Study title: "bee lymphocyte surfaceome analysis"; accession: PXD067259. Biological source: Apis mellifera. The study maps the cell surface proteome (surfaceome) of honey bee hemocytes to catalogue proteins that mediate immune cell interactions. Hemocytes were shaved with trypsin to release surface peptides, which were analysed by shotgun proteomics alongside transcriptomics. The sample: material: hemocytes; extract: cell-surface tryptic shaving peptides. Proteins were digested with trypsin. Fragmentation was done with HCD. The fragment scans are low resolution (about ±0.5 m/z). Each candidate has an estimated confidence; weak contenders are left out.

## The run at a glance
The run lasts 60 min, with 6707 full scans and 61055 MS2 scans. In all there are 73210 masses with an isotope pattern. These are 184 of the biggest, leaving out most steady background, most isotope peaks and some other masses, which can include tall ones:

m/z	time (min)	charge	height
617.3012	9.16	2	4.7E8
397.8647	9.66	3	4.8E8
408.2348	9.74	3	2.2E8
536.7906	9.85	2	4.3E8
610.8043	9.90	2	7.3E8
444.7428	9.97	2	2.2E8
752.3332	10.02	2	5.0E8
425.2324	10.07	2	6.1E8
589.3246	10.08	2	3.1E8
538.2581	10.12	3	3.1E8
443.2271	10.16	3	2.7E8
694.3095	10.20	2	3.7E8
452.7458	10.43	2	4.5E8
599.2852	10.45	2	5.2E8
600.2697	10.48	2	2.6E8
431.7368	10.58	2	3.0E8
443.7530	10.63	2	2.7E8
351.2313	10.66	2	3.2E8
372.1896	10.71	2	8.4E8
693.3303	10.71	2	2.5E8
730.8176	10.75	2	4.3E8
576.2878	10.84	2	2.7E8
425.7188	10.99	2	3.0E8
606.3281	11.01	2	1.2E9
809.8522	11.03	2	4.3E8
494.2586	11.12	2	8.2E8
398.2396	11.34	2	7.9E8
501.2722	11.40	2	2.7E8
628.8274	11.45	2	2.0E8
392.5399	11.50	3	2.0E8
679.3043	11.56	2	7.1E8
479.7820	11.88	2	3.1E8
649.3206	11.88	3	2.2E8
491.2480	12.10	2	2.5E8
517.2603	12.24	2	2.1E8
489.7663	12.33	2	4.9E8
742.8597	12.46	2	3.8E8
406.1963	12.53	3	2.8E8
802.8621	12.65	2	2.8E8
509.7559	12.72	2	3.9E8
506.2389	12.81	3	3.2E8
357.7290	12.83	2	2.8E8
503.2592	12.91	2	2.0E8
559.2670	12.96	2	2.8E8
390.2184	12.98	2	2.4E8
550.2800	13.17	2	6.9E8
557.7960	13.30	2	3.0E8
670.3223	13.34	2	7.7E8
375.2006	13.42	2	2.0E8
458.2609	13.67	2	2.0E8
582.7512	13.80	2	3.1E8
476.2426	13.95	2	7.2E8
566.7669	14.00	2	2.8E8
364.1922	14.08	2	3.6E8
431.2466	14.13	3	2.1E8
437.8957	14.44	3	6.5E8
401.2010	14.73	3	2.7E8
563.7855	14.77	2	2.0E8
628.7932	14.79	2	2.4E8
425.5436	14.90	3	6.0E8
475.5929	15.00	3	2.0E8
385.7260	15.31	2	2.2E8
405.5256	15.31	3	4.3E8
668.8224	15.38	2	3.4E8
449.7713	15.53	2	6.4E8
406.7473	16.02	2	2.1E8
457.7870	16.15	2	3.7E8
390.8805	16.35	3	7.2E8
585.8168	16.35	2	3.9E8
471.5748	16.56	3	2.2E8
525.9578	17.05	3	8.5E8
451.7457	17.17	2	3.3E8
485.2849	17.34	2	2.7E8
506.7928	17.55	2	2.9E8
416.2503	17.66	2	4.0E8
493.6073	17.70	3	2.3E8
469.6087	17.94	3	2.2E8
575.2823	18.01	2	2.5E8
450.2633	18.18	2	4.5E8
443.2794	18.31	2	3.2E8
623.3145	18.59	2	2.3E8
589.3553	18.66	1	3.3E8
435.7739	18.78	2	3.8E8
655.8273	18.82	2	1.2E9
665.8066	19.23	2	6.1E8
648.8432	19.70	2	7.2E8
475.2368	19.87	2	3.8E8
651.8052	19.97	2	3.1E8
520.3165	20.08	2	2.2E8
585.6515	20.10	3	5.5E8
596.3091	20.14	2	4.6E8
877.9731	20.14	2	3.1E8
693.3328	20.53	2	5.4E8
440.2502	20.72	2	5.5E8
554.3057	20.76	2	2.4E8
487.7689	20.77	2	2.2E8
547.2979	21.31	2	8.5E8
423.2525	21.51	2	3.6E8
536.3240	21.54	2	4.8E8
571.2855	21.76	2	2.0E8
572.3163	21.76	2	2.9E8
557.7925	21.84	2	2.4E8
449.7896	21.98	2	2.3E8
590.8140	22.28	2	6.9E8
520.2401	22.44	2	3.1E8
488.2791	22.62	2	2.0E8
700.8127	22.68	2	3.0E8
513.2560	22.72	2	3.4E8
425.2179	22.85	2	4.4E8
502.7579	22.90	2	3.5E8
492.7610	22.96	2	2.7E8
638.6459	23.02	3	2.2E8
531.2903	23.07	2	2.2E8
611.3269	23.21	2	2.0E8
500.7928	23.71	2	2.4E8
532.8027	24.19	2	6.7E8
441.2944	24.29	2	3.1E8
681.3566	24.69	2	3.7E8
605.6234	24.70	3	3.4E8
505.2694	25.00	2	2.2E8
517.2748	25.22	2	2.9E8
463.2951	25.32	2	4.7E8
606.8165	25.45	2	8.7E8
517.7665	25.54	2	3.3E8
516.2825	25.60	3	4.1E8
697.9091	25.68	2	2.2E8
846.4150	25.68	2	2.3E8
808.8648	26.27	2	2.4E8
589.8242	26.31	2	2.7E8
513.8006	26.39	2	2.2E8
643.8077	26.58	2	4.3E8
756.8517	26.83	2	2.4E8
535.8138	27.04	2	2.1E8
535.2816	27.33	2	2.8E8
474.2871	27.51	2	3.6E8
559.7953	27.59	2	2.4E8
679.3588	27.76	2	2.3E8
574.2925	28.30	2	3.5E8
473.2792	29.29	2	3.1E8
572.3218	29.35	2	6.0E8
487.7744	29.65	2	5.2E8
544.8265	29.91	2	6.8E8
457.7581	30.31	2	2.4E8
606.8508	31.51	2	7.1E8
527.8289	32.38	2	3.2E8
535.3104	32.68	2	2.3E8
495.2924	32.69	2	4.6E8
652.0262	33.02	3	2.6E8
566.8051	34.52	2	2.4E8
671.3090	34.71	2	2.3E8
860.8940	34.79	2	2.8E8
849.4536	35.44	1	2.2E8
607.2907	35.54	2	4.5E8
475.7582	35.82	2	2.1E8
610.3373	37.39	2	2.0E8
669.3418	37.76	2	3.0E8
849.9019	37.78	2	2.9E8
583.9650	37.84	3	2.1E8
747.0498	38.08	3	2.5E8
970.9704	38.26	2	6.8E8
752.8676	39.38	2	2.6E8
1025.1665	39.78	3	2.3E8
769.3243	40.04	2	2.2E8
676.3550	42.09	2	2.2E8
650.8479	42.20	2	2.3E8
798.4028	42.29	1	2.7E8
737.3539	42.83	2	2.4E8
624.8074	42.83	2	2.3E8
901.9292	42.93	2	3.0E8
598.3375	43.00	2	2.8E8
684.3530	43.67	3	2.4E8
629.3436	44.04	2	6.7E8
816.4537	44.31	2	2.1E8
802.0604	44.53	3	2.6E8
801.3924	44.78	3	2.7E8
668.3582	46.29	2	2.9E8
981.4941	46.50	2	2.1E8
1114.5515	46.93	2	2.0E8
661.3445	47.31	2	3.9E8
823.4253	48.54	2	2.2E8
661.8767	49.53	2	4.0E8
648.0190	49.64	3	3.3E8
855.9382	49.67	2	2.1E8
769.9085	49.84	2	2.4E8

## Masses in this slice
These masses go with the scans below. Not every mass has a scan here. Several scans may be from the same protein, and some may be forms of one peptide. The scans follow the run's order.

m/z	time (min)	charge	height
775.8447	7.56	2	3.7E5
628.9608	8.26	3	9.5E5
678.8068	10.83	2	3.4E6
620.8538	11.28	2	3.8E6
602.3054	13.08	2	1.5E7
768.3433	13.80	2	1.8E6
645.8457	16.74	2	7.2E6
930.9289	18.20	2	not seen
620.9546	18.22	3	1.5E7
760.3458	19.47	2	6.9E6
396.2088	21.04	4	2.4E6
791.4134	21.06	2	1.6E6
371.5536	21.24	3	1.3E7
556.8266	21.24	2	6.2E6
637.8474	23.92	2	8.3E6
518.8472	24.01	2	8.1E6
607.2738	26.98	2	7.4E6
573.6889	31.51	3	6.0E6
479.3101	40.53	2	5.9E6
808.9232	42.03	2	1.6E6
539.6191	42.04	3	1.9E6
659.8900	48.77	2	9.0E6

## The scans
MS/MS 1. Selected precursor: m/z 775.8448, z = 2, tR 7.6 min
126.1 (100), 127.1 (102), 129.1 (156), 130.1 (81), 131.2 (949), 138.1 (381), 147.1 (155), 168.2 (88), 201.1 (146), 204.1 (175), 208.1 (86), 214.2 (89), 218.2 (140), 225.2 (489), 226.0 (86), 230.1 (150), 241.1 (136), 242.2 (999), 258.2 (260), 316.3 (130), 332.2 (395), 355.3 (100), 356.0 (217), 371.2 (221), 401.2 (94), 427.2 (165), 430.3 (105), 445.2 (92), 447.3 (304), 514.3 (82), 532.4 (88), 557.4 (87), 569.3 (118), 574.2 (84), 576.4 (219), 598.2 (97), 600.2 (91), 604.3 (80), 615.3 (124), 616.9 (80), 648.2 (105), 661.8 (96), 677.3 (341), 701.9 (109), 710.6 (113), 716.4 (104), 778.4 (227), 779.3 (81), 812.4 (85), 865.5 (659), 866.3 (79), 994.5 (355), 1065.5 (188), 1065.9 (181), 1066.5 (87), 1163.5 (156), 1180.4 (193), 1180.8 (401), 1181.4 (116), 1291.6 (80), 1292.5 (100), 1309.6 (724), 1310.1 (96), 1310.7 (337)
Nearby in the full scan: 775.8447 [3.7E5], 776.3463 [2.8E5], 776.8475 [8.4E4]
Proposed sequence: IQEDAESTTEDNAK [99%]
Ion assignments:
ion	m/z
y1-H2O	129.1
y1	147.1
y2-NH3	201.1
a2	214.2
y2	218.2
b2-NH3	225.2
b2	242.2
y3	332.2
b3	371.2
y4-NH3	430.3
y4	447.3
b5	557.4
y5	576.4
y6	677.3
y7	778.4
y7+i	779.3
y8	865.5
y8+i	866.3
y9	994.5
y10	1065.5
y11-NH3	1163.5
y11	1180.8
y12-H2O	1291.6
y12-NH3	1292.5
y12	1309.6

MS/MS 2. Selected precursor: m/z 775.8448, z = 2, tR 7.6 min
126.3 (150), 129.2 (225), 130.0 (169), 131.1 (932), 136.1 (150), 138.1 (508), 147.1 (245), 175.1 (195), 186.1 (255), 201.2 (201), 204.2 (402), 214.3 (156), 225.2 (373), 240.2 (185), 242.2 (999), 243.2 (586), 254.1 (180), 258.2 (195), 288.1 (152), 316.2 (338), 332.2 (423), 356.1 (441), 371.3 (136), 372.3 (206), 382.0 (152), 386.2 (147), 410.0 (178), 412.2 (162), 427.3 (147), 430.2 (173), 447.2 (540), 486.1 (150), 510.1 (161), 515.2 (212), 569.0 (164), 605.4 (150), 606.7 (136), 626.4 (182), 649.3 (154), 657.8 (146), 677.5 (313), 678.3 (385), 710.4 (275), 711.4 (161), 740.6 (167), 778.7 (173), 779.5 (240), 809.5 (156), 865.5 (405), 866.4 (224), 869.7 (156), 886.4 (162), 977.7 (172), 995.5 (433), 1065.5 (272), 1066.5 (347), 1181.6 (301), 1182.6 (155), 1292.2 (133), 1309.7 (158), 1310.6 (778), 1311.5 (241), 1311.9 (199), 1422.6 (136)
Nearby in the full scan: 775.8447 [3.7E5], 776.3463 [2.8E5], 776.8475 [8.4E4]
The same precursor as scan 1 and at about the same time. Recurring here: that scan's b3, y1, y3, y4, y6, y8, y10 and y12.
Proposed sequence: IQEDAESTTEDNAK [99%]
Ion assignments:
ion	m/z
y1-H2O	129.2
y1	147.1
y2-NH3	201.2
a2	214.3
b2-NH3	225.2
b2	242.2
y3	332.2
b3	371.3
y4-NH3	430.2
y4	447.2
b4	486.1
y6	677.5
y8	865.5
y8+i	866.4
y10	1065.5
y12	1309.7

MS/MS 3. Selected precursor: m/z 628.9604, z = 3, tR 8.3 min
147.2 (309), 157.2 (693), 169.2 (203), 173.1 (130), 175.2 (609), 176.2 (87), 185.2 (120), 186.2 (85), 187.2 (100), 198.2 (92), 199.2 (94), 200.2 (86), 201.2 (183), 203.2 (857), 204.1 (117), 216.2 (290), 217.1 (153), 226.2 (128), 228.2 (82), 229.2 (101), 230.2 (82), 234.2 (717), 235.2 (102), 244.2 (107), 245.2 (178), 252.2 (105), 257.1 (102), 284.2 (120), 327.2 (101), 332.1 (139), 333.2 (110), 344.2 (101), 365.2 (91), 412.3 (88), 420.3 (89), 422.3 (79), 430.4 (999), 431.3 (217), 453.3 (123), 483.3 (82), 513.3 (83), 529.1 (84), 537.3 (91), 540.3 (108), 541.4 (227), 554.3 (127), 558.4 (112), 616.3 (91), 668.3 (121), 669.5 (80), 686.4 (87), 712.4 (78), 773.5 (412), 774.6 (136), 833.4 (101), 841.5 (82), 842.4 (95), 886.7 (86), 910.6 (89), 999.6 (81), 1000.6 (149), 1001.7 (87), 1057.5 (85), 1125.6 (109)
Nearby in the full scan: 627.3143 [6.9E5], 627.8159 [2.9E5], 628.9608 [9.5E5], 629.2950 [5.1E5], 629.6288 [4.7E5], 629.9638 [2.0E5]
Proposed sequence: SDENTSNHNISQQPVSK [99%]
Ion assignments:
ion	m/z
y1	147.2
a2	175.2
b2-H2O	185.2
b2	203.2
y2	234.2
b3	332.1
y4	430.4
y4+i	431.3
y5-NH3	541.4
y5	558.4
b6-H2O	616.3
y6	686.4
y7	773.5
y7+i	774.6
y8	886.7
b9	999.6
y9	1000.6
y9+i	1001.7

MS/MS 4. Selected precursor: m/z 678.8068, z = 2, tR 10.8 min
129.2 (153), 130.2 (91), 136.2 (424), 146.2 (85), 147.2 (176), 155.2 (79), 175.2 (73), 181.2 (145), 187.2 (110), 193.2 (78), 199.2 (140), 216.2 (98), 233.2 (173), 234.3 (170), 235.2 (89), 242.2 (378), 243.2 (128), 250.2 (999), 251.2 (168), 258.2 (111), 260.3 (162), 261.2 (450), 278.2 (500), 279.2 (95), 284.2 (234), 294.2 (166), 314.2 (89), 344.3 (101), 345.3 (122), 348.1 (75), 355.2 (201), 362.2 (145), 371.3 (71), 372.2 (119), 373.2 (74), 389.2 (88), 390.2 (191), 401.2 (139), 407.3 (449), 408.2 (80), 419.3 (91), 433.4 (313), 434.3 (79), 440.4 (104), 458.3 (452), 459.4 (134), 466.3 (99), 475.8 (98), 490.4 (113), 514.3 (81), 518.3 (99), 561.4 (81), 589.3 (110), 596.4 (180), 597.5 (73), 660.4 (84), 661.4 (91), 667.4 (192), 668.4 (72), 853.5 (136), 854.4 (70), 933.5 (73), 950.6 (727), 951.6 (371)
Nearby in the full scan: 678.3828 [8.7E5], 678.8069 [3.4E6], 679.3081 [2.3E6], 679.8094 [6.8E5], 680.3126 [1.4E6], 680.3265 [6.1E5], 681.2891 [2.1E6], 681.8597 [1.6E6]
Proposed sequence: NYEPGEAYAQSK [99%]
Ion assignments:
ion	m/z
y1-H2O	129.2
immonium Y	136.2
y1	147.2
y2-H2O	216.2
y2	234.3
a2	250.2
b2-H2O	260.3
b2-NH3	261.2
b2	278.2
y3-H2O	344.3
y3-NH3	345.3
y3	362.2
b3-H2O	389.2
b3-NH3	390.2
b3	407.3
b3+i	408.2
y4	433.4
y4+i	434.3
y9^2	475.8
b5	561.4
y5	596.4
y5+i	597.5
y6	667.4
y6+i	668.4
y8	853.5
y8+i	854.4
y9-NH3	933.5
y9	950.6
y9+i	951.6

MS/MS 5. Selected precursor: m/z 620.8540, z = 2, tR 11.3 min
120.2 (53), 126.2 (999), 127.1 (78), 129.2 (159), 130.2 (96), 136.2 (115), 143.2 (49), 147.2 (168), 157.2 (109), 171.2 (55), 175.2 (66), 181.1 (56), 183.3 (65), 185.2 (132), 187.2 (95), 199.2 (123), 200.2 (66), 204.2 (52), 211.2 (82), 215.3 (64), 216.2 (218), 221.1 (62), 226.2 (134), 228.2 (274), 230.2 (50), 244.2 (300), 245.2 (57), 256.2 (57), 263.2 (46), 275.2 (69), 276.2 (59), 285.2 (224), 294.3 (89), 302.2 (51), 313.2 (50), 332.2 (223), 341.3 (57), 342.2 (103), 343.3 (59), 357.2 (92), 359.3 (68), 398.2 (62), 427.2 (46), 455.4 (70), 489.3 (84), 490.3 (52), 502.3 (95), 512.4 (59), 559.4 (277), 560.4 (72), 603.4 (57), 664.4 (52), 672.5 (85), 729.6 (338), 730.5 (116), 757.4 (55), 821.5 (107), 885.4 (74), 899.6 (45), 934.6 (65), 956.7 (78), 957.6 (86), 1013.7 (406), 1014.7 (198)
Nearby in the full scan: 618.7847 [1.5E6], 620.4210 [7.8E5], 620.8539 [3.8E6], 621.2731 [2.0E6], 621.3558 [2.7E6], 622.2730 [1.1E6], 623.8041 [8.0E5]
Proposed sequence: none found

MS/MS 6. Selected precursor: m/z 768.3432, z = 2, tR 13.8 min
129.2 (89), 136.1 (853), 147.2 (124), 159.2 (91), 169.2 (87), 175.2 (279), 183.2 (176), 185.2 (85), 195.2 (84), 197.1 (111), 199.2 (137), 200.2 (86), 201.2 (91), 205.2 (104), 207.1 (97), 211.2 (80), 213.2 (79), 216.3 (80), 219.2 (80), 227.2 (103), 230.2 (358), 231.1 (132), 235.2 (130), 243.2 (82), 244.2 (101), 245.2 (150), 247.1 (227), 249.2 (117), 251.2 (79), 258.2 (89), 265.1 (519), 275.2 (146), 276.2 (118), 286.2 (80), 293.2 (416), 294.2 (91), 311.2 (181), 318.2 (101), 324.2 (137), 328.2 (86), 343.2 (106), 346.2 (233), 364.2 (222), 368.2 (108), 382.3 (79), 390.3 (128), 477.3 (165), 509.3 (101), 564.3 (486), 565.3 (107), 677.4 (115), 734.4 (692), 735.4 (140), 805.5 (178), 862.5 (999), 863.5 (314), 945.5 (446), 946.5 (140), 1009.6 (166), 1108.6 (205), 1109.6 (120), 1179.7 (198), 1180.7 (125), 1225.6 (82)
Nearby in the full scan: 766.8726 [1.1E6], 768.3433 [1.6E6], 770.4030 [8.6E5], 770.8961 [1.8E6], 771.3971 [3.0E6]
Proposed sequence: EYAYM(+15.99)GAGISSSQR [99%]
Ion assignments:
ion	m/z
immonium Y	136.1
y1	175.2
a2	265.1
b2-H2O	275.2
y2-NH3	286.2
b2	293.2
b3-H2O	346.2
b3	364.2
y3	390.3
y4	477.3
b4-H2O	509.3
y5	564.3
y5+i	565.3
y6	677.4
y7	734.4
y7+i	735.4
y8	805.5
y9	862.5
y9+i	863.5
y10	1009.6
y12-H2O	1225.6

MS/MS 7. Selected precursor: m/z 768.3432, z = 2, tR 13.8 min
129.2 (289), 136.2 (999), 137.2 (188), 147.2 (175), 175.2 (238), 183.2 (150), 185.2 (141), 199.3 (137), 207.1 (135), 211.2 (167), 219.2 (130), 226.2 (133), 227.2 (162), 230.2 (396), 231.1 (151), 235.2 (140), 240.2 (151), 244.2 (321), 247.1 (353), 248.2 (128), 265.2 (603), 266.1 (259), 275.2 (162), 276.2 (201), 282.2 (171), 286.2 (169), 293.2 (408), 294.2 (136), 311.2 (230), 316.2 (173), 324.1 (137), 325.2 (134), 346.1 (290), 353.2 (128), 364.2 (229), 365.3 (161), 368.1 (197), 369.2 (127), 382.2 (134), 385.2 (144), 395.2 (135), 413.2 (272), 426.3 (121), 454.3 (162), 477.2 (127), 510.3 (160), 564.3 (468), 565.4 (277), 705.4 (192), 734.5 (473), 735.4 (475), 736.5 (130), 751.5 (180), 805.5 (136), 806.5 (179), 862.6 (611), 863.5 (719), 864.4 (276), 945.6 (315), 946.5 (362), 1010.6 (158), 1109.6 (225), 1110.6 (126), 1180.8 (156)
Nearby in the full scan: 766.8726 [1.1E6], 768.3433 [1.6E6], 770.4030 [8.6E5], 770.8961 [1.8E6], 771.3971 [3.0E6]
The same precursor as scan 6 and at about the same time. Shared peaks include that scan's b2, b3, y1, y4, y5, y7, y8 and y9.
Proposed sequence: EYAYM(+15.99)GAGISSSQR [99%]
Ion assignments:
ion	m/z
immonium Y	136.2
y1	175.2
a2	265.2
b2-H2O	275.2
y2-NH3	286.2
b2	293.2
b3-H2O	346.1
b3	364.2
y4	477.2
y5	564.3
y7	734.5
y8	805.5
y9	862.6

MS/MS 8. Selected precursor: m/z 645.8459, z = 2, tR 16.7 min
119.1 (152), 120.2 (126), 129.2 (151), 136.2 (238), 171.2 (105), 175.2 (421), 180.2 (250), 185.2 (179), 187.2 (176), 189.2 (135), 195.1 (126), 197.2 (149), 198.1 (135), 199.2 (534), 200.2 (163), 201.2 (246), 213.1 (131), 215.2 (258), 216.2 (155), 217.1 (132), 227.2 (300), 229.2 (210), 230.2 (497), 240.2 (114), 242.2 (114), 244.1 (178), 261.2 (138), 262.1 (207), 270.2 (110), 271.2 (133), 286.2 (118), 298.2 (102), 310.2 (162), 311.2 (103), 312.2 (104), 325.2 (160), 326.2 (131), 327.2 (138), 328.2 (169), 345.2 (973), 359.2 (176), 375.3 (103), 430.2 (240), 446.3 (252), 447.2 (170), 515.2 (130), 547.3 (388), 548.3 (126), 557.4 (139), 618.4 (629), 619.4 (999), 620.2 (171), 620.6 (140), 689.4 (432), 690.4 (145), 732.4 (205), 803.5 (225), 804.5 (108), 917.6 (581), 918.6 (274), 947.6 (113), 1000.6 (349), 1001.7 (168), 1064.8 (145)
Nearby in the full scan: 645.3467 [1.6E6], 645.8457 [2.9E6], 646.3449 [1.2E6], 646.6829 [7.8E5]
Proposed sequence: ILM(+15.99)NNAATSALR [99%]
Ion assignments:
ion	m/z
y1	175.2
a2	199.2
b2	227.2
y2-H2O	270.2
y2-NH3	271.2
y7^2	345.2
y3	359.2
y4	446.3
y5	547.3
y5+i	548.3
y6	618.4
y7	689.4
y7+i	690.4
y8	803.5
y8+i	804.5
y9	917.6
y9+i	918.6

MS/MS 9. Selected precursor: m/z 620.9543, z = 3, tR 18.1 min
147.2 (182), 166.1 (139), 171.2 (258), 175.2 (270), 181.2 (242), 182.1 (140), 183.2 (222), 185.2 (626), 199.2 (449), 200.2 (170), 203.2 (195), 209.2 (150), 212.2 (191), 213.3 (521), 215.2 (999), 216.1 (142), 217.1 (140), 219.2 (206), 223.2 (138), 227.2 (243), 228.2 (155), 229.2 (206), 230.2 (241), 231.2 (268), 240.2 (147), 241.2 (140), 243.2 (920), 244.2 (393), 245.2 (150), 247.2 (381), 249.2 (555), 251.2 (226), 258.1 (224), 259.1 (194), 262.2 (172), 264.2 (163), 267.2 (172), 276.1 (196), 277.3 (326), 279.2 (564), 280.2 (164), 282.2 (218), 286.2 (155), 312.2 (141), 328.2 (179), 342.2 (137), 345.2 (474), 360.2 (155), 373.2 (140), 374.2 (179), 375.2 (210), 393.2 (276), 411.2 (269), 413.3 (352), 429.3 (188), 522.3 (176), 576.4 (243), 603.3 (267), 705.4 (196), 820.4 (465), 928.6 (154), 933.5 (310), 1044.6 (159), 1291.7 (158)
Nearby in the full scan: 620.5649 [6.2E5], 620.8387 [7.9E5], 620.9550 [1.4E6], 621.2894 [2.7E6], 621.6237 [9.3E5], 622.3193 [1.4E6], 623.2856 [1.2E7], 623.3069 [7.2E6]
Proposed sequence: IEEPTTEQIDEYHEK [99%]
Ion assignments:
ion	m/z
y1	147.2
a2	215.2
b2	243.2
y2	276.1
y7^3	312.2
y3	413.3
y8-H2O^2	522.3
y4	576.4
y5	705.4
y6	820.4
b8	928.6
y7	933.5
y8-NH3	1044.6
y10	1291.7

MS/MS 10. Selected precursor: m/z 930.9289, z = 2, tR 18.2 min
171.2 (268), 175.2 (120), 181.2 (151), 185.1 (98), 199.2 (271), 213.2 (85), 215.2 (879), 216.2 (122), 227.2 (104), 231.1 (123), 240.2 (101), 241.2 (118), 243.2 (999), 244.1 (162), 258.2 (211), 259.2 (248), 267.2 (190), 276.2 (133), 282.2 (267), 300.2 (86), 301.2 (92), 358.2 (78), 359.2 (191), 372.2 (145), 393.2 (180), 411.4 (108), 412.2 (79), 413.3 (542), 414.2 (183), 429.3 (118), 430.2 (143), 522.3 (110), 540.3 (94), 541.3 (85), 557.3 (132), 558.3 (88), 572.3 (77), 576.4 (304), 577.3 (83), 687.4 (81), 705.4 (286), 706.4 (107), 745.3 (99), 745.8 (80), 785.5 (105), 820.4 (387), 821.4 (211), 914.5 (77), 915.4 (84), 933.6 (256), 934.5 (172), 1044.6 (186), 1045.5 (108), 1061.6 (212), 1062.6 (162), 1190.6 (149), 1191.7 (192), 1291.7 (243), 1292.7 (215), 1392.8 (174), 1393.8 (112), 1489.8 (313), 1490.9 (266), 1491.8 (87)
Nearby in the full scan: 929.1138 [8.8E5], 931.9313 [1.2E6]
The same neutral mass as scan 9, at another charge and at about the same time. The peaks in common include that scan's b2, y2, y3, y4, y5, y6, y7 and y10.
Proposed sequence: IEEPTTEQIDEYHEK [99%]
Ion assignments:
ion	m/z
a2	215.2
b2	243.2
y2-H2O	258.2
y2-NH3	259.2
y2	276.2
b3	372.2
y3	413.3
y3+i	414.2
y4	576.4
y4+i	577.3
y5-H2O	687.4
y5	705.4
y5+i	706.4
y12^2	745.3
y6	820.4
y6+i	821.4
y7	933.6
y7+i	934.5
y8-NH3	1044.6
y8-NH3+i	1045.5
y8	1061.6
y8+i	1062.6
y9	1190.6
y10	1291.7
y10+i	1292.7
y11	1392.8
y11+i	1393.8
y12	1489.8
y12+i	1490.9

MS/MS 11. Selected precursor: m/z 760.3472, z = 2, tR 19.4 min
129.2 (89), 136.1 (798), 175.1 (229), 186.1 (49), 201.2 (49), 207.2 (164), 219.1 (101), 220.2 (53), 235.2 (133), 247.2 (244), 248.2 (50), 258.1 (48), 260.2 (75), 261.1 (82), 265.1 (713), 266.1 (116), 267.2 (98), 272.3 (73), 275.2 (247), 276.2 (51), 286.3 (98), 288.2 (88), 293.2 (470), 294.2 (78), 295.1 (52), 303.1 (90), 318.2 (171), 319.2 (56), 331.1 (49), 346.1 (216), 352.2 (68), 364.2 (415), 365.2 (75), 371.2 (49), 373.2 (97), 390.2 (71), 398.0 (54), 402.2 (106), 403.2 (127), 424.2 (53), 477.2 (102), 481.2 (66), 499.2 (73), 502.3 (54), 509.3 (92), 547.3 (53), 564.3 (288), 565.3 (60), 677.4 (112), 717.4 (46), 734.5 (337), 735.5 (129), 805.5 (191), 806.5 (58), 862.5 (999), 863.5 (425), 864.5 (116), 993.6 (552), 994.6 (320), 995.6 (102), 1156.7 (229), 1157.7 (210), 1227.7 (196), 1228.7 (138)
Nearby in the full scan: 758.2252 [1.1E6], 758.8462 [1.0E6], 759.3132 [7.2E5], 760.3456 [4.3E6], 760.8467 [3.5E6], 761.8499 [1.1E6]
Compared with scan 6, the neutral mass is about 15.99 Da lighter. Shared peaks include that scan's y1, y3, y4, y5, y6, y7, y8 and y9. Moved by the same mass: scan 6's y10 to 993.6.
Proposed sequence: EYAYMGAGISSSQR [99%]
Ion assignments:
ion	m/z
immonium Y	136.1
y1	175.1
a2	265.1
b2-H2O	275.2
y2-NH3	286.3
b2	293.2
y2	303.1
b3-H2O	346.1
b3	364.2
b3+i	365.2
y3	390.2
y8^2	403.2
y4	477.2
a4	499.2
b4-H2O	509.3
y5-NH3	547.3
y5	564.3
y5+i	565.3
y6	677.4
y7-NH3	717.4
y7	734.5
y7+i	735.5
y8	805.5
y8+i	806.5
y9	862.5
y9+i	863.5
y10	993.6
y10+i	994.6
y11	1156.7
y11+i	1157.7
y12	1227.7
y12+i	1228.7

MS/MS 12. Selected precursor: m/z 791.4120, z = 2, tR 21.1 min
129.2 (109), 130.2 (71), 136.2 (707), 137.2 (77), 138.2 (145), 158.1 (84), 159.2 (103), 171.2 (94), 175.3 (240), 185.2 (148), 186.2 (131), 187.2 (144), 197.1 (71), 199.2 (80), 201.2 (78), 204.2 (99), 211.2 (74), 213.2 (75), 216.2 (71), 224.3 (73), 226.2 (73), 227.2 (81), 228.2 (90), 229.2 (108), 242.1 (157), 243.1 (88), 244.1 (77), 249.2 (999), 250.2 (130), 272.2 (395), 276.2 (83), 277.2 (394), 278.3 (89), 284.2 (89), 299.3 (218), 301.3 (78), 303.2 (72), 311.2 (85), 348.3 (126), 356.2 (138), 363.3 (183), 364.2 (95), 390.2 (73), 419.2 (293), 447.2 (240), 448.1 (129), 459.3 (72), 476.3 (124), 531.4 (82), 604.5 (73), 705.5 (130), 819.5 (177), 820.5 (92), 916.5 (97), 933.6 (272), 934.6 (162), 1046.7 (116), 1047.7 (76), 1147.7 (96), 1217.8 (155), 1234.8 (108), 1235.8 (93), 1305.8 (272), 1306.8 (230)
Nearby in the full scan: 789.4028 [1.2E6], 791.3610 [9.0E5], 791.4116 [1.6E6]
Proposed sequence: YIASTLNNTQISTR [99%]
Ion assignments:
ion	m/z
y1-NH3	158.1
y1	175.3
a2	249.2
y2	276.2
b2	277.2
b3	348.3
y3	363.3
y4-NH3	459.3
y4	476.3
y5	604.5
y6	705.5
y7	819.5
y7+i	820.5
y8-NH3	916.5
y8	933.6
y8+i	934.6
y9	1046.7
y9+i	1047.7
y10	1147.7
y11	1234.8
y11+i	1235.8
y12	1305.8
b12	1306.8

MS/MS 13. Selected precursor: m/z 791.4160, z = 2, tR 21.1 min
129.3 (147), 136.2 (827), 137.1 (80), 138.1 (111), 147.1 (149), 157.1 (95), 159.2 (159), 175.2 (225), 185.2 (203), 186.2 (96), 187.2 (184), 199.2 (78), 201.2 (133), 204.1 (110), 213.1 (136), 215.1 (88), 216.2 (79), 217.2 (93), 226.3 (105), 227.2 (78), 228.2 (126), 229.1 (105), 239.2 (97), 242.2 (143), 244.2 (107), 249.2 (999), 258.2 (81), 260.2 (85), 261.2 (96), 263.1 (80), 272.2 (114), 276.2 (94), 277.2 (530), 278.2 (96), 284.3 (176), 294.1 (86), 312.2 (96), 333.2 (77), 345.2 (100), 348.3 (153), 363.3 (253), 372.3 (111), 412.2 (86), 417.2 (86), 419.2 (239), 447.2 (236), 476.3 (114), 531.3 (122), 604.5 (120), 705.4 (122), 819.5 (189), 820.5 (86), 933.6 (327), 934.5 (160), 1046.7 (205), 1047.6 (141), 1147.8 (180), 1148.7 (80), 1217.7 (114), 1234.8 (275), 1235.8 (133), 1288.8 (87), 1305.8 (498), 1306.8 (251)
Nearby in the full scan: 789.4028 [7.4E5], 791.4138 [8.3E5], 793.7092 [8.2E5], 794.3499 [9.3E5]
Same precursor as scan 12 and at about the same time. Shared peaks include that scan's y5, y6, y7, y8, y9, y10, y11 and y12.
Proposed sequence: YIASTLNNTQISTR [99%]
Ion assignments:
ion	m/z
y1-H2O	157.1
y1	175.2
a2	249.2
y2	276.2
b2	277.2
b3	348.3
y3	363.3
b4-H2O	417.2
y4	476.3
y5	604.5
y6	705.4
y7	819.5
y7+i	820.5
y8	933.6
y8+i	934.5
y9	1046.7
y9+i	1047.6
y10	1147.8
y10+i	1148.7
y11-NH3	1217.7
y11	1234.8
y11+i	1235.8
b12-H2O or y12-NH3	1288.8
y12	1305.8

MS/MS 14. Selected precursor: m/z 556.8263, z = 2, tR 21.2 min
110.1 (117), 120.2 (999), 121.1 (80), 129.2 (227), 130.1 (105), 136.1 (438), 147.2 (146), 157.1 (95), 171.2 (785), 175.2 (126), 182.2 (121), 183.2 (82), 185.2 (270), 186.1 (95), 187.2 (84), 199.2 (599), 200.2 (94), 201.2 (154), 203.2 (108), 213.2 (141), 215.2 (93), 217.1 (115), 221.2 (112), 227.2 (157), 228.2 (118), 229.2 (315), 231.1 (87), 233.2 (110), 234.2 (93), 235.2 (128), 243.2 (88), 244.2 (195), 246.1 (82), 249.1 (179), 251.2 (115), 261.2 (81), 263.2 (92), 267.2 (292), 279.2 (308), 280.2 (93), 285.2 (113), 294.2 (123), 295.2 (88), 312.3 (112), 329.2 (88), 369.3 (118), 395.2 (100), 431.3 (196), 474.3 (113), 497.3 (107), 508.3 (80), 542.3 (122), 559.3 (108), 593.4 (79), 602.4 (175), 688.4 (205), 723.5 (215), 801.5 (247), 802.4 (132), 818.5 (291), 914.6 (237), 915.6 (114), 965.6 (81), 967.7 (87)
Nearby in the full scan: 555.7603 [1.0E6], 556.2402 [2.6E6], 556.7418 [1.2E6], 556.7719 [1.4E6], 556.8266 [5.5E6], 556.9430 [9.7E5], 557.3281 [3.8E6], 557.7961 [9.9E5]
Proposed sequence: VVILEQHFK [99%]
Ion assignments:
ion	m/z
immonium H	110.1
immonium F	120.2
y1-H2O	129.2
y1	147.2
a2	171.2
b2	199.2
y2	294.2
b3	312.3
y3	431.3
y4-NH3	542.3
y4	559.3
y5	688.4
y6	801.5
y6+i	802.4
y7	914.6
y7+i	915.6

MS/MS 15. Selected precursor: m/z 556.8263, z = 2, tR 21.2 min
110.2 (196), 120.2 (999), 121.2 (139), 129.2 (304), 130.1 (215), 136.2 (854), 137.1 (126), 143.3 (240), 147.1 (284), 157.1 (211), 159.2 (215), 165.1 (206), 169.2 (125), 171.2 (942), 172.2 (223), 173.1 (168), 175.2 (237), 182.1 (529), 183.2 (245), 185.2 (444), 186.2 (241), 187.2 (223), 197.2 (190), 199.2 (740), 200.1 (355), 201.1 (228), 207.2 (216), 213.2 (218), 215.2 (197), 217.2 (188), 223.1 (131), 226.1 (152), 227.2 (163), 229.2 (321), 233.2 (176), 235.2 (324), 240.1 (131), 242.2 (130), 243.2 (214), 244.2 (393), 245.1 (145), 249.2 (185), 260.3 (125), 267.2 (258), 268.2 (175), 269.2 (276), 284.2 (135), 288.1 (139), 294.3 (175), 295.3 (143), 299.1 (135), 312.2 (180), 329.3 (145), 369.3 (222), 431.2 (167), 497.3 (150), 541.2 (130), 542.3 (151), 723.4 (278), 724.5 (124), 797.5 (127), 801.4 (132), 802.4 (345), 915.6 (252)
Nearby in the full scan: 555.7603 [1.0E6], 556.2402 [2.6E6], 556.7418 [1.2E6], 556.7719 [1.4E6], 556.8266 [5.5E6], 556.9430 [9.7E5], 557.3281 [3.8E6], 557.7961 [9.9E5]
The same precursor as scan 14 and at about the same time. The peaks in common include scan 14's b2, b3, y1, y3 and y6.
Proposed sequence: VVILEQHFK [98%]
Ion assignments:
ion	m/z
immonium H	110.2
immonium F	120.2
y1-H2O	129.2
y1	147.1
a2	171.2
b2	199.2
a3	284.2
y2 or b3-H2O	294.3
b3	312.2
y3	431.2
y4-NH3	542.3
y6	801.4
b7-NH3	802.4

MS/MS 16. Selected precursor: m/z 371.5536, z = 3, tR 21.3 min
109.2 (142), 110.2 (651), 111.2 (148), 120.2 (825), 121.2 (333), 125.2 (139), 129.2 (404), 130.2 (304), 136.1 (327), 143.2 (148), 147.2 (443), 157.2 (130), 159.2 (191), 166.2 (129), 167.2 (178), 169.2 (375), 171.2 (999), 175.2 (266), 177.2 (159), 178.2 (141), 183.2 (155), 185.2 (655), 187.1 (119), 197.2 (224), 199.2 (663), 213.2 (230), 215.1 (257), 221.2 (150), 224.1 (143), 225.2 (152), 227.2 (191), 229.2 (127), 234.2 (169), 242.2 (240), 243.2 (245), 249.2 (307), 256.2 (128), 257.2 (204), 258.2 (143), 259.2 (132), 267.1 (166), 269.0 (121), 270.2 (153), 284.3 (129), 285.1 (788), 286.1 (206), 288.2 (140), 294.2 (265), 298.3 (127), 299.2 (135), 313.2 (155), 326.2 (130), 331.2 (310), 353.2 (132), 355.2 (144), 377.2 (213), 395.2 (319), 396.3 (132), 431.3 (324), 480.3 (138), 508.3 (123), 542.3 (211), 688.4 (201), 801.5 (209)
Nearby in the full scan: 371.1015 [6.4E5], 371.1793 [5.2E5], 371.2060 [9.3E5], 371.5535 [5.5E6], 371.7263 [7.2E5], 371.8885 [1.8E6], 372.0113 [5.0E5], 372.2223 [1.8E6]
Same neutral mass as scan 14, at another charge and at about the same time. Recurring here: that scan's b2, y1, y2, y3, y5 and y6.
Proposed sequence: VVILEQHFK [98%]
Ion assignments:
ion	m/z
immonium H	110.2
immonium F	120.2
y1-H2O	129.2
y1	147.2
a2	171.2
b2	199.2
b4^2	213.2
a3	284.3
y2	294.2
y3	431.3
y5	688.4
y6	801.5

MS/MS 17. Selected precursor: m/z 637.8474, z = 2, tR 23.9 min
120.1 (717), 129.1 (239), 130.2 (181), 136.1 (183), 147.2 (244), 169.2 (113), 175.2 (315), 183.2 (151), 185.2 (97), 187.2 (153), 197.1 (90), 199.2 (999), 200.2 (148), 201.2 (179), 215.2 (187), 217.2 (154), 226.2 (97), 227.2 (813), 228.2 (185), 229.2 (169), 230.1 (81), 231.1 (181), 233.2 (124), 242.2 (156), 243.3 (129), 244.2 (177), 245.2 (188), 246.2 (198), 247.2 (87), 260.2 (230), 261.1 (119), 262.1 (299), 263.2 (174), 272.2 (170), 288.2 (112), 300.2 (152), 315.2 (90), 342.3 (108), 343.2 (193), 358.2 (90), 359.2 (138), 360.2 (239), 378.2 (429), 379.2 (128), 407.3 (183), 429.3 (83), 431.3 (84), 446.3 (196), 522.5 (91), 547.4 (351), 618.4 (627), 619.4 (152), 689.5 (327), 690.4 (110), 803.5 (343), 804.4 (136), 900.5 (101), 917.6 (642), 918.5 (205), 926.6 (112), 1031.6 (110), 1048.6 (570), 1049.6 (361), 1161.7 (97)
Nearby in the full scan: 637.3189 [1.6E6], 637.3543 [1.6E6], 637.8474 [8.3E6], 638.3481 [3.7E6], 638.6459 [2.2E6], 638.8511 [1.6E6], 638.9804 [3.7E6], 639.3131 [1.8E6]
Relative to scan 8, the neutral mass is about 16.00 Da lighter. The peaks in common include scan 8's y1, y3, y4, y5, y6, y7, y8 and y9.
Proposed sequence: ILMNNAATSALR [99%]
Ion assignments:
ion	m/z
y1	175.2
a2	199.2
b2	227.2
y2	288.2
y3-NH3	342.3
b3	358.2
y3	359.2
y4	446.3
y5	547.4
y6	618.4
y6+i	619.4
y7	689.5
y7+i	690.4
y8	803.5
y8+i	804.4
y9-NH3	900.5
y9	917.6
y9+i	918.5
y10-NH3	1031.6
y10	1048.6
y10+i	1049.6
y11	1161.7

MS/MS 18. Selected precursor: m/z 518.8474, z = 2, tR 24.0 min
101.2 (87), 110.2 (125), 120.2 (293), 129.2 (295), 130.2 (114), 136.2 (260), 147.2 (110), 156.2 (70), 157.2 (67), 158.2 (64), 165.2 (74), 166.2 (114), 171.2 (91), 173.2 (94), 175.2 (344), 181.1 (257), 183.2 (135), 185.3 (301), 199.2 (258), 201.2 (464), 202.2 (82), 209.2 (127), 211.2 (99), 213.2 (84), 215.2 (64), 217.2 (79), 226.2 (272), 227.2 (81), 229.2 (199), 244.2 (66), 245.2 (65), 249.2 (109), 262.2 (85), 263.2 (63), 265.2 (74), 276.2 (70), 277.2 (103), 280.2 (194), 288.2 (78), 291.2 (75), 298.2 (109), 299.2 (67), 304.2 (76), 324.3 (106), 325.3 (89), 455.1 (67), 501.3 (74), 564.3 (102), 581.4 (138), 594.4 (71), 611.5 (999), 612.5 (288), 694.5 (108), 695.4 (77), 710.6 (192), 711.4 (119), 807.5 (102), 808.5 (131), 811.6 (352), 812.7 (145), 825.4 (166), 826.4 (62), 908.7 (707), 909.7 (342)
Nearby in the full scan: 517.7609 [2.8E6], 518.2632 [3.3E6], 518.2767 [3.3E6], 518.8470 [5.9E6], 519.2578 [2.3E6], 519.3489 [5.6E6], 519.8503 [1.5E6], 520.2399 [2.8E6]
Proposed sequence: KPTVPIIIR [99%]
Ion assignments:
ion	m/z
a1	101.2
y1	175.2
b2-NH3	209.2
b2	226.2
y2	288.2
y5-NH3	594.4
y5	611.5
y5+i	612.5
y6	710.6
y7	811.6
y7+i	812.7
y8	908.7
y8+i	909.7

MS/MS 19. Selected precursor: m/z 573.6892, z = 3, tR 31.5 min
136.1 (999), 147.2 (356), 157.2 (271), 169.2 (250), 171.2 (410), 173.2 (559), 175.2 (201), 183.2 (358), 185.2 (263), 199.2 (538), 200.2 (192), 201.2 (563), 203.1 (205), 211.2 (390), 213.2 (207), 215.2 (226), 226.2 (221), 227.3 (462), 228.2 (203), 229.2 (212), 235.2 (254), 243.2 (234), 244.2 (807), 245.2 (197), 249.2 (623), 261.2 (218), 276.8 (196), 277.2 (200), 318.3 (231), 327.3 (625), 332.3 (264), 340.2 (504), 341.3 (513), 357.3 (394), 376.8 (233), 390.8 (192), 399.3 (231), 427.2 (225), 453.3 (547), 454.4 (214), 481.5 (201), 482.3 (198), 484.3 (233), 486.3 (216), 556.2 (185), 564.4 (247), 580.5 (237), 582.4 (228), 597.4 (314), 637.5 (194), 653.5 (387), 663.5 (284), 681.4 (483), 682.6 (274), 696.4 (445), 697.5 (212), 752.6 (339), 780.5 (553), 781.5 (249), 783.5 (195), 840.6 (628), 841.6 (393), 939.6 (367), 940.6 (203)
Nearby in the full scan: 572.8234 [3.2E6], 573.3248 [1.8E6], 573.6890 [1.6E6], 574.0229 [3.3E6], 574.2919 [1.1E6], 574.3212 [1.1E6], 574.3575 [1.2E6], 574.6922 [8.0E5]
Proposed sequence: RKPVTVVVGSPLELPK [99%]
Ion assignments:
ion	m/z
y1	147.2
y2-H2O	226.2
y2	244.2
b6^2	341.3
y3	357.3
b7^2	390.8
b4	481.5
y4	486.3
b5-H2O	564.4
b5	582.4
b6-H2O	663.5
b6	681.4
b6+i	682.6
y6	696.4
y6+i	697.5
b7	780.5
b7+i	781.5
y7	783.5
y8	840.6
y8+i	841.6
y9	939.6
y9+i	940.6

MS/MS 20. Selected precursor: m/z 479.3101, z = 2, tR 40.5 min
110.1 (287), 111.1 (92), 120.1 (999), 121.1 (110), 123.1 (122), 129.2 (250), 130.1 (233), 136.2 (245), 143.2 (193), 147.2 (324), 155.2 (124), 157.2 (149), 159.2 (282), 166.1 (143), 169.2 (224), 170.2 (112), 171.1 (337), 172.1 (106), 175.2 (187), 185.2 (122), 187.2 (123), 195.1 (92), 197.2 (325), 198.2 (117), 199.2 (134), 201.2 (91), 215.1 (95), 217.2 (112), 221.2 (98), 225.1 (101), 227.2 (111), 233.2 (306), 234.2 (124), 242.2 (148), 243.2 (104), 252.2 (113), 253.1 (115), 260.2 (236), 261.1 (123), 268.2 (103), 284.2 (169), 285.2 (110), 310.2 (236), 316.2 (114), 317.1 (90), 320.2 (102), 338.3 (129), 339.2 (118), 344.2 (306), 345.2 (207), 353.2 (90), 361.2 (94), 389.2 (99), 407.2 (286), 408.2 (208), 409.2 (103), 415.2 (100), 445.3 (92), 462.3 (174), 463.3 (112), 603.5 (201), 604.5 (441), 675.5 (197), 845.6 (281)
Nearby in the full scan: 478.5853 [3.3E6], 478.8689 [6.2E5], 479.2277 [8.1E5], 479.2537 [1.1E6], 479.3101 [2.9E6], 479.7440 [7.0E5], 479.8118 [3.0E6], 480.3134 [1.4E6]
Proposed sequence: IGLAPVFLK [99%]
Ion assignments:
ion	m/z
immonium F	120.1
y1-H2O	129.2
a2	143.2
y1	147.2
b2	171.1
y2-H2O	242.2
y2	260.2
b3	284.2
y3	407.2
y5	603.5

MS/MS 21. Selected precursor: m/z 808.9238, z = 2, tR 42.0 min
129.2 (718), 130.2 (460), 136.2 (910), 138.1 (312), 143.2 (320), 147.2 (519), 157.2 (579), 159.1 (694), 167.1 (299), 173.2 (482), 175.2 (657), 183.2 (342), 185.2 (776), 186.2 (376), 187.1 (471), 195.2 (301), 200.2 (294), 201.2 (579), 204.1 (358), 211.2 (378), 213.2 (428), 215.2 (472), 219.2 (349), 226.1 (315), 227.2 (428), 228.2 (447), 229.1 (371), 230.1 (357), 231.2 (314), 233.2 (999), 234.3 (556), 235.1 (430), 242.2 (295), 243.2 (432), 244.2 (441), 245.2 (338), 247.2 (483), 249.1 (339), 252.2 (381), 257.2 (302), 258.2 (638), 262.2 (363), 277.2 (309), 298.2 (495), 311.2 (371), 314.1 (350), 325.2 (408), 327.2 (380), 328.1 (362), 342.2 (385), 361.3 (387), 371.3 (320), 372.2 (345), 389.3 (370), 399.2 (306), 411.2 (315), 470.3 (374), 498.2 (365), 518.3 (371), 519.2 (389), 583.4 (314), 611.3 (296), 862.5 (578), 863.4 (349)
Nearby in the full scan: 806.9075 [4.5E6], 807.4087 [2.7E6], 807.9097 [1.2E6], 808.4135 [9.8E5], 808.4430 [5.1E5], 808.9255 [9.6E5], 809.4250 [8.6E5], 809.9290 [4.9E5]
Proposed sequence: FVNHLVELFENQK [90%]
Ion assignments:
ion	m/z
y1	147.2
a2	219.2
b2	247.2
b3	361.3
y3	389.3
b4	498.2
y4	518.3
b5	611.3

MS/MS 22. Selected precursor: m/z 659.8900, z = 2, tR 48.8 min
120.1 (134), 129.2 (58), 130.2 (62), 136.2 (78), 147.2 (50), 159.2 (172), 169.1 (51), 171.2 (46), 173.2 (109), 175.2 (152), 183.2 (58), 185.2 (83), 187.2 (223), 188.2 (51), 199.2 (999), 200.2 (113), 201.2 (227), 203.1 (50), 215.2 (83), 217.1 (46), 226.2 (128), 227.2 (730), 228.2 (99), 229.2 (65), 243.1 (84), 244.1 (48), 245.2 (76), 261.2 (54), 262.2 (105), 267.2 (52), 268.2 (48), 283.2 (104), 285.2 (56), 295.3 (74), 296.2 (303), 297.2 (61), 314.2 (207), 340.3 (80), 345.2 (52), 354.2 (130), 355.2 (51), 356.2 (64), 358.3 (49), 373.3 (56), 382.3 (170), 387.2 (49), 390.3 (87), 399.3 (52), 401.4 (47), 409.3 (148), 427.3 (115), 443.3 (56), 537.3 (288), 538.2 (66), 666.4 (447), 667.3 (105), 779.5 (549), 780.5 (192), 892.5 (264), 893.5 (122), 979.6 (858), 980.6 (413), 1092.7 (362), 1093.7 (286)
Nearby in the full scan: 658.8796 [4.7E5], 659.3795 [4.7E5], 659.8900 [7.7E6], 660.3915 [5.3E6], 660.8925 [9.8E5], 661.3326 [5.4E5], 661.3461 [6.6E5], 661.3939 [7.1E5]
Proposed sequence: LLISLIEFQSR [99%]
Ion assignments:
ion	m/z
immonium F	120.1
y1	175.2
a2	199.2
b2	227.2
y2-NH3	245.2
y2	262.2
b3	340.3
y3-NH3	373.3
y3	390.3
a4	399.3
b4-H2O	409.3
b4	427.3
y4	537.3
y4+i	538.2
y5	666.4
y5+i	667.3
y6	779.5
y6+i	780.5
y7	892.5
y7+i	893.5
y8	979.6
y8+i	980.6
y9	1092.7
y9+i	1093.7

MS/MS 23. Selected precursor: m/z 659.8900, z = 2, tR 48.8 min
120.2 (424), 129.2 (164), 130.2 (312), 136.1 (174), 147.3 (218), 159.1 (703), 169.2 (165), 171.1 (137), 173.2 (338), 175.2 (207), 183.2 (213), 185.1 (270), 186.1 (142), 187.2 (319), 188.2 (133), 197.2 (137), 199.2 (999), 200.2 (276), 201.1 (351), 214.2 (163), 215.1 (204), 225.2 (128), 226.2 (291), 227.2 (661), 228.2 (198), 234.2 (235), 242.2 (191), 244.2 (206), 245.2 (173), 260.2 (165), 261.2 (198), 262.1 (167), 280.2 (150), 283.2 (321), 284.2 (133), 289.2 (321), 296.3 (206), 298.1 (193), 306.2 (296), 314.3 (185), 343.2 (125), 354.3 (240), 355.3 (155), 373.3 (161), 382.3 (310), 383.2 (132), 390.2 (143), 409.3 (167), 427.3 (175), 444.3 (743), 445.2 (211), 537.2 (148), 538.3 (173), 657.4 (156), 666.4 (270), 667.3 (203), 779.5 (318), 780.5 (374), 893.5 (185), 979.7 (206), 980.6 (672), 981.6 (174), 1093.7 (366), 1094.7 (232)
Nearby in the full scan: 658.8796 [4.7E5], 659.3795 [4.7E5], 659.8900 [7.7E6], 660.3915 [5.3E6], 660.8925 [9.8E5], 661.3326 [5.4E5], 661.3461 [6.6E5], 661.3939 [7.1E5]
The same precursor as scan 22 and at about the same time. The peaks in common include scan 22's b2, b4, y1, y3, y4, y5, y6 and y8.
Proposed sequence: LLISLIEFQSR [99%]
Ion assignments:
ion	m/z
immonium F	120.2
y1	175.2
a2	199.2
b2	227.2
y2-H2O	244.2
y3-NH3	373.3
y3	390.2
b4-H2O	409.3
b4	427.3
y4	537.2
y5	666.4
y6	779.5
y8	979.7

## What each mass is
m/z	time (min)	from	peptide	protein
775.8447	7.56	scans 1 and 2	IQEDAESTTEDNAK	Zinc finger CCCH domain-containing protein 14 (A0A7M7G1F2)
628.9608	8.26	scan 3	SDENTSNHNISQQPVSK	Zinc finger CCCH domain-containing protein 14 (A0A7M7G1F2)
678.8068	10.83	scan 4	NYEPGEAYAQSK	Retinol dehydrogenase 13 (A0A7M7R842)
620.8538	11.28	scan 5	unknown	-
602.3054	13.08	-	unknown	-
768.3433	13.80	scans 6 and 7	EYAYM(+15.99)GAGISSSQR	Acyltransferase (A0A7M7R5S2)
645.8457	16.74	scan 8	ILM(+15.99)NNAATSALR	Krueppel homolog 2 (A0A7M7GX76)
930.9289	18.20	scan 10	IEEPTTEQIDEYHEK	Acyltransferase (A0A7M7R5S2)
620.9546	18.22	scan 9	IEEPTTEQIDEYHEK	Acyltransferase (A0A7M7R5S2)
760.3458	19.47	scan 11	EYAYMGAGISSSQR	Acyltransferase (A0A7M7R5S2)
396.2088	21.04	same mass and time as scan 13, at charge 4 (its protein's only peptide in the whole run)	YIASTLNNTQISTR	Activator of basal transcription 1 (A0A7M7G1M4) (rests on one peptide)
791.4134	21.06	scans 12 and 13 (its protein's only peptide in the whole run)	YIASTLNNTQISTR	Activator of basal transcription 1 (A0A7M7G1M4) (rests on one peptide)
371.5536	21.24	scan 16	VVILEQHFK	Acyltransferase (A0A7M7R5S2)
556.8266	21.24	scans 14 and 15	VVILEQHFK	Acyltransferase (A0A7M7R5S2)
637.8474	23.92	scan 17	ILMNNAATSALR	Krueppel homolog 2 (A0A7M7GX76)
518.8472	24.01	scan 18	KPTVPIIIR	Krueppel homolog 2 (A0A7M7GX76)
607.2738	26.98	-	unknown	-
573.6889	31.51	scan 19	RKPVTVVVGSPLELPK	Acyltransferase (A0A7M7R5S2)
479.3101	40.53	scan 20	IGLAPVFLK	Acyltransferase (A0A7M7R5S2)
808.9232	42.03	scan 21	FVNHLVELFENQK	Acyltransferase (A0A7M7R5S2)
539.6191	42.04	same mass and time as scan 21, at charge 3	FVNHLVELFENQK	Acyltransferase (A0A7M7R5S2)
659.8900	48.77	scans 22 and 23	LLISLIEFQSR	Krueppel homolog 2 (A0A7M7GX76)

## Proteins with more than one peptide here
- Scans 1, 2 and 3: 2 peptides of Zinc finger CCCH domain-containing protein 14 (724937, A0A7M7G1F2). These scans cover residues 170-186 and 252-265 of its 901 residues.
- Scans 6, 7, 9, 10, 11, 14, 15, 16, 19, 20 and 21: 6 peptides of Acyltransferase (409905, A0A7M7R5S2). These scans cover residues 148-156, 162-175, 267-275 and 290-333 of its 348 residues.
- Scans 8, 17, 18, 22 and 23: 3 peptides of Krueppel homolog 2 (725957, A0A7M7GX76). These scans cover residues 63-74, 149-159 and 226-234 of its 252 residues.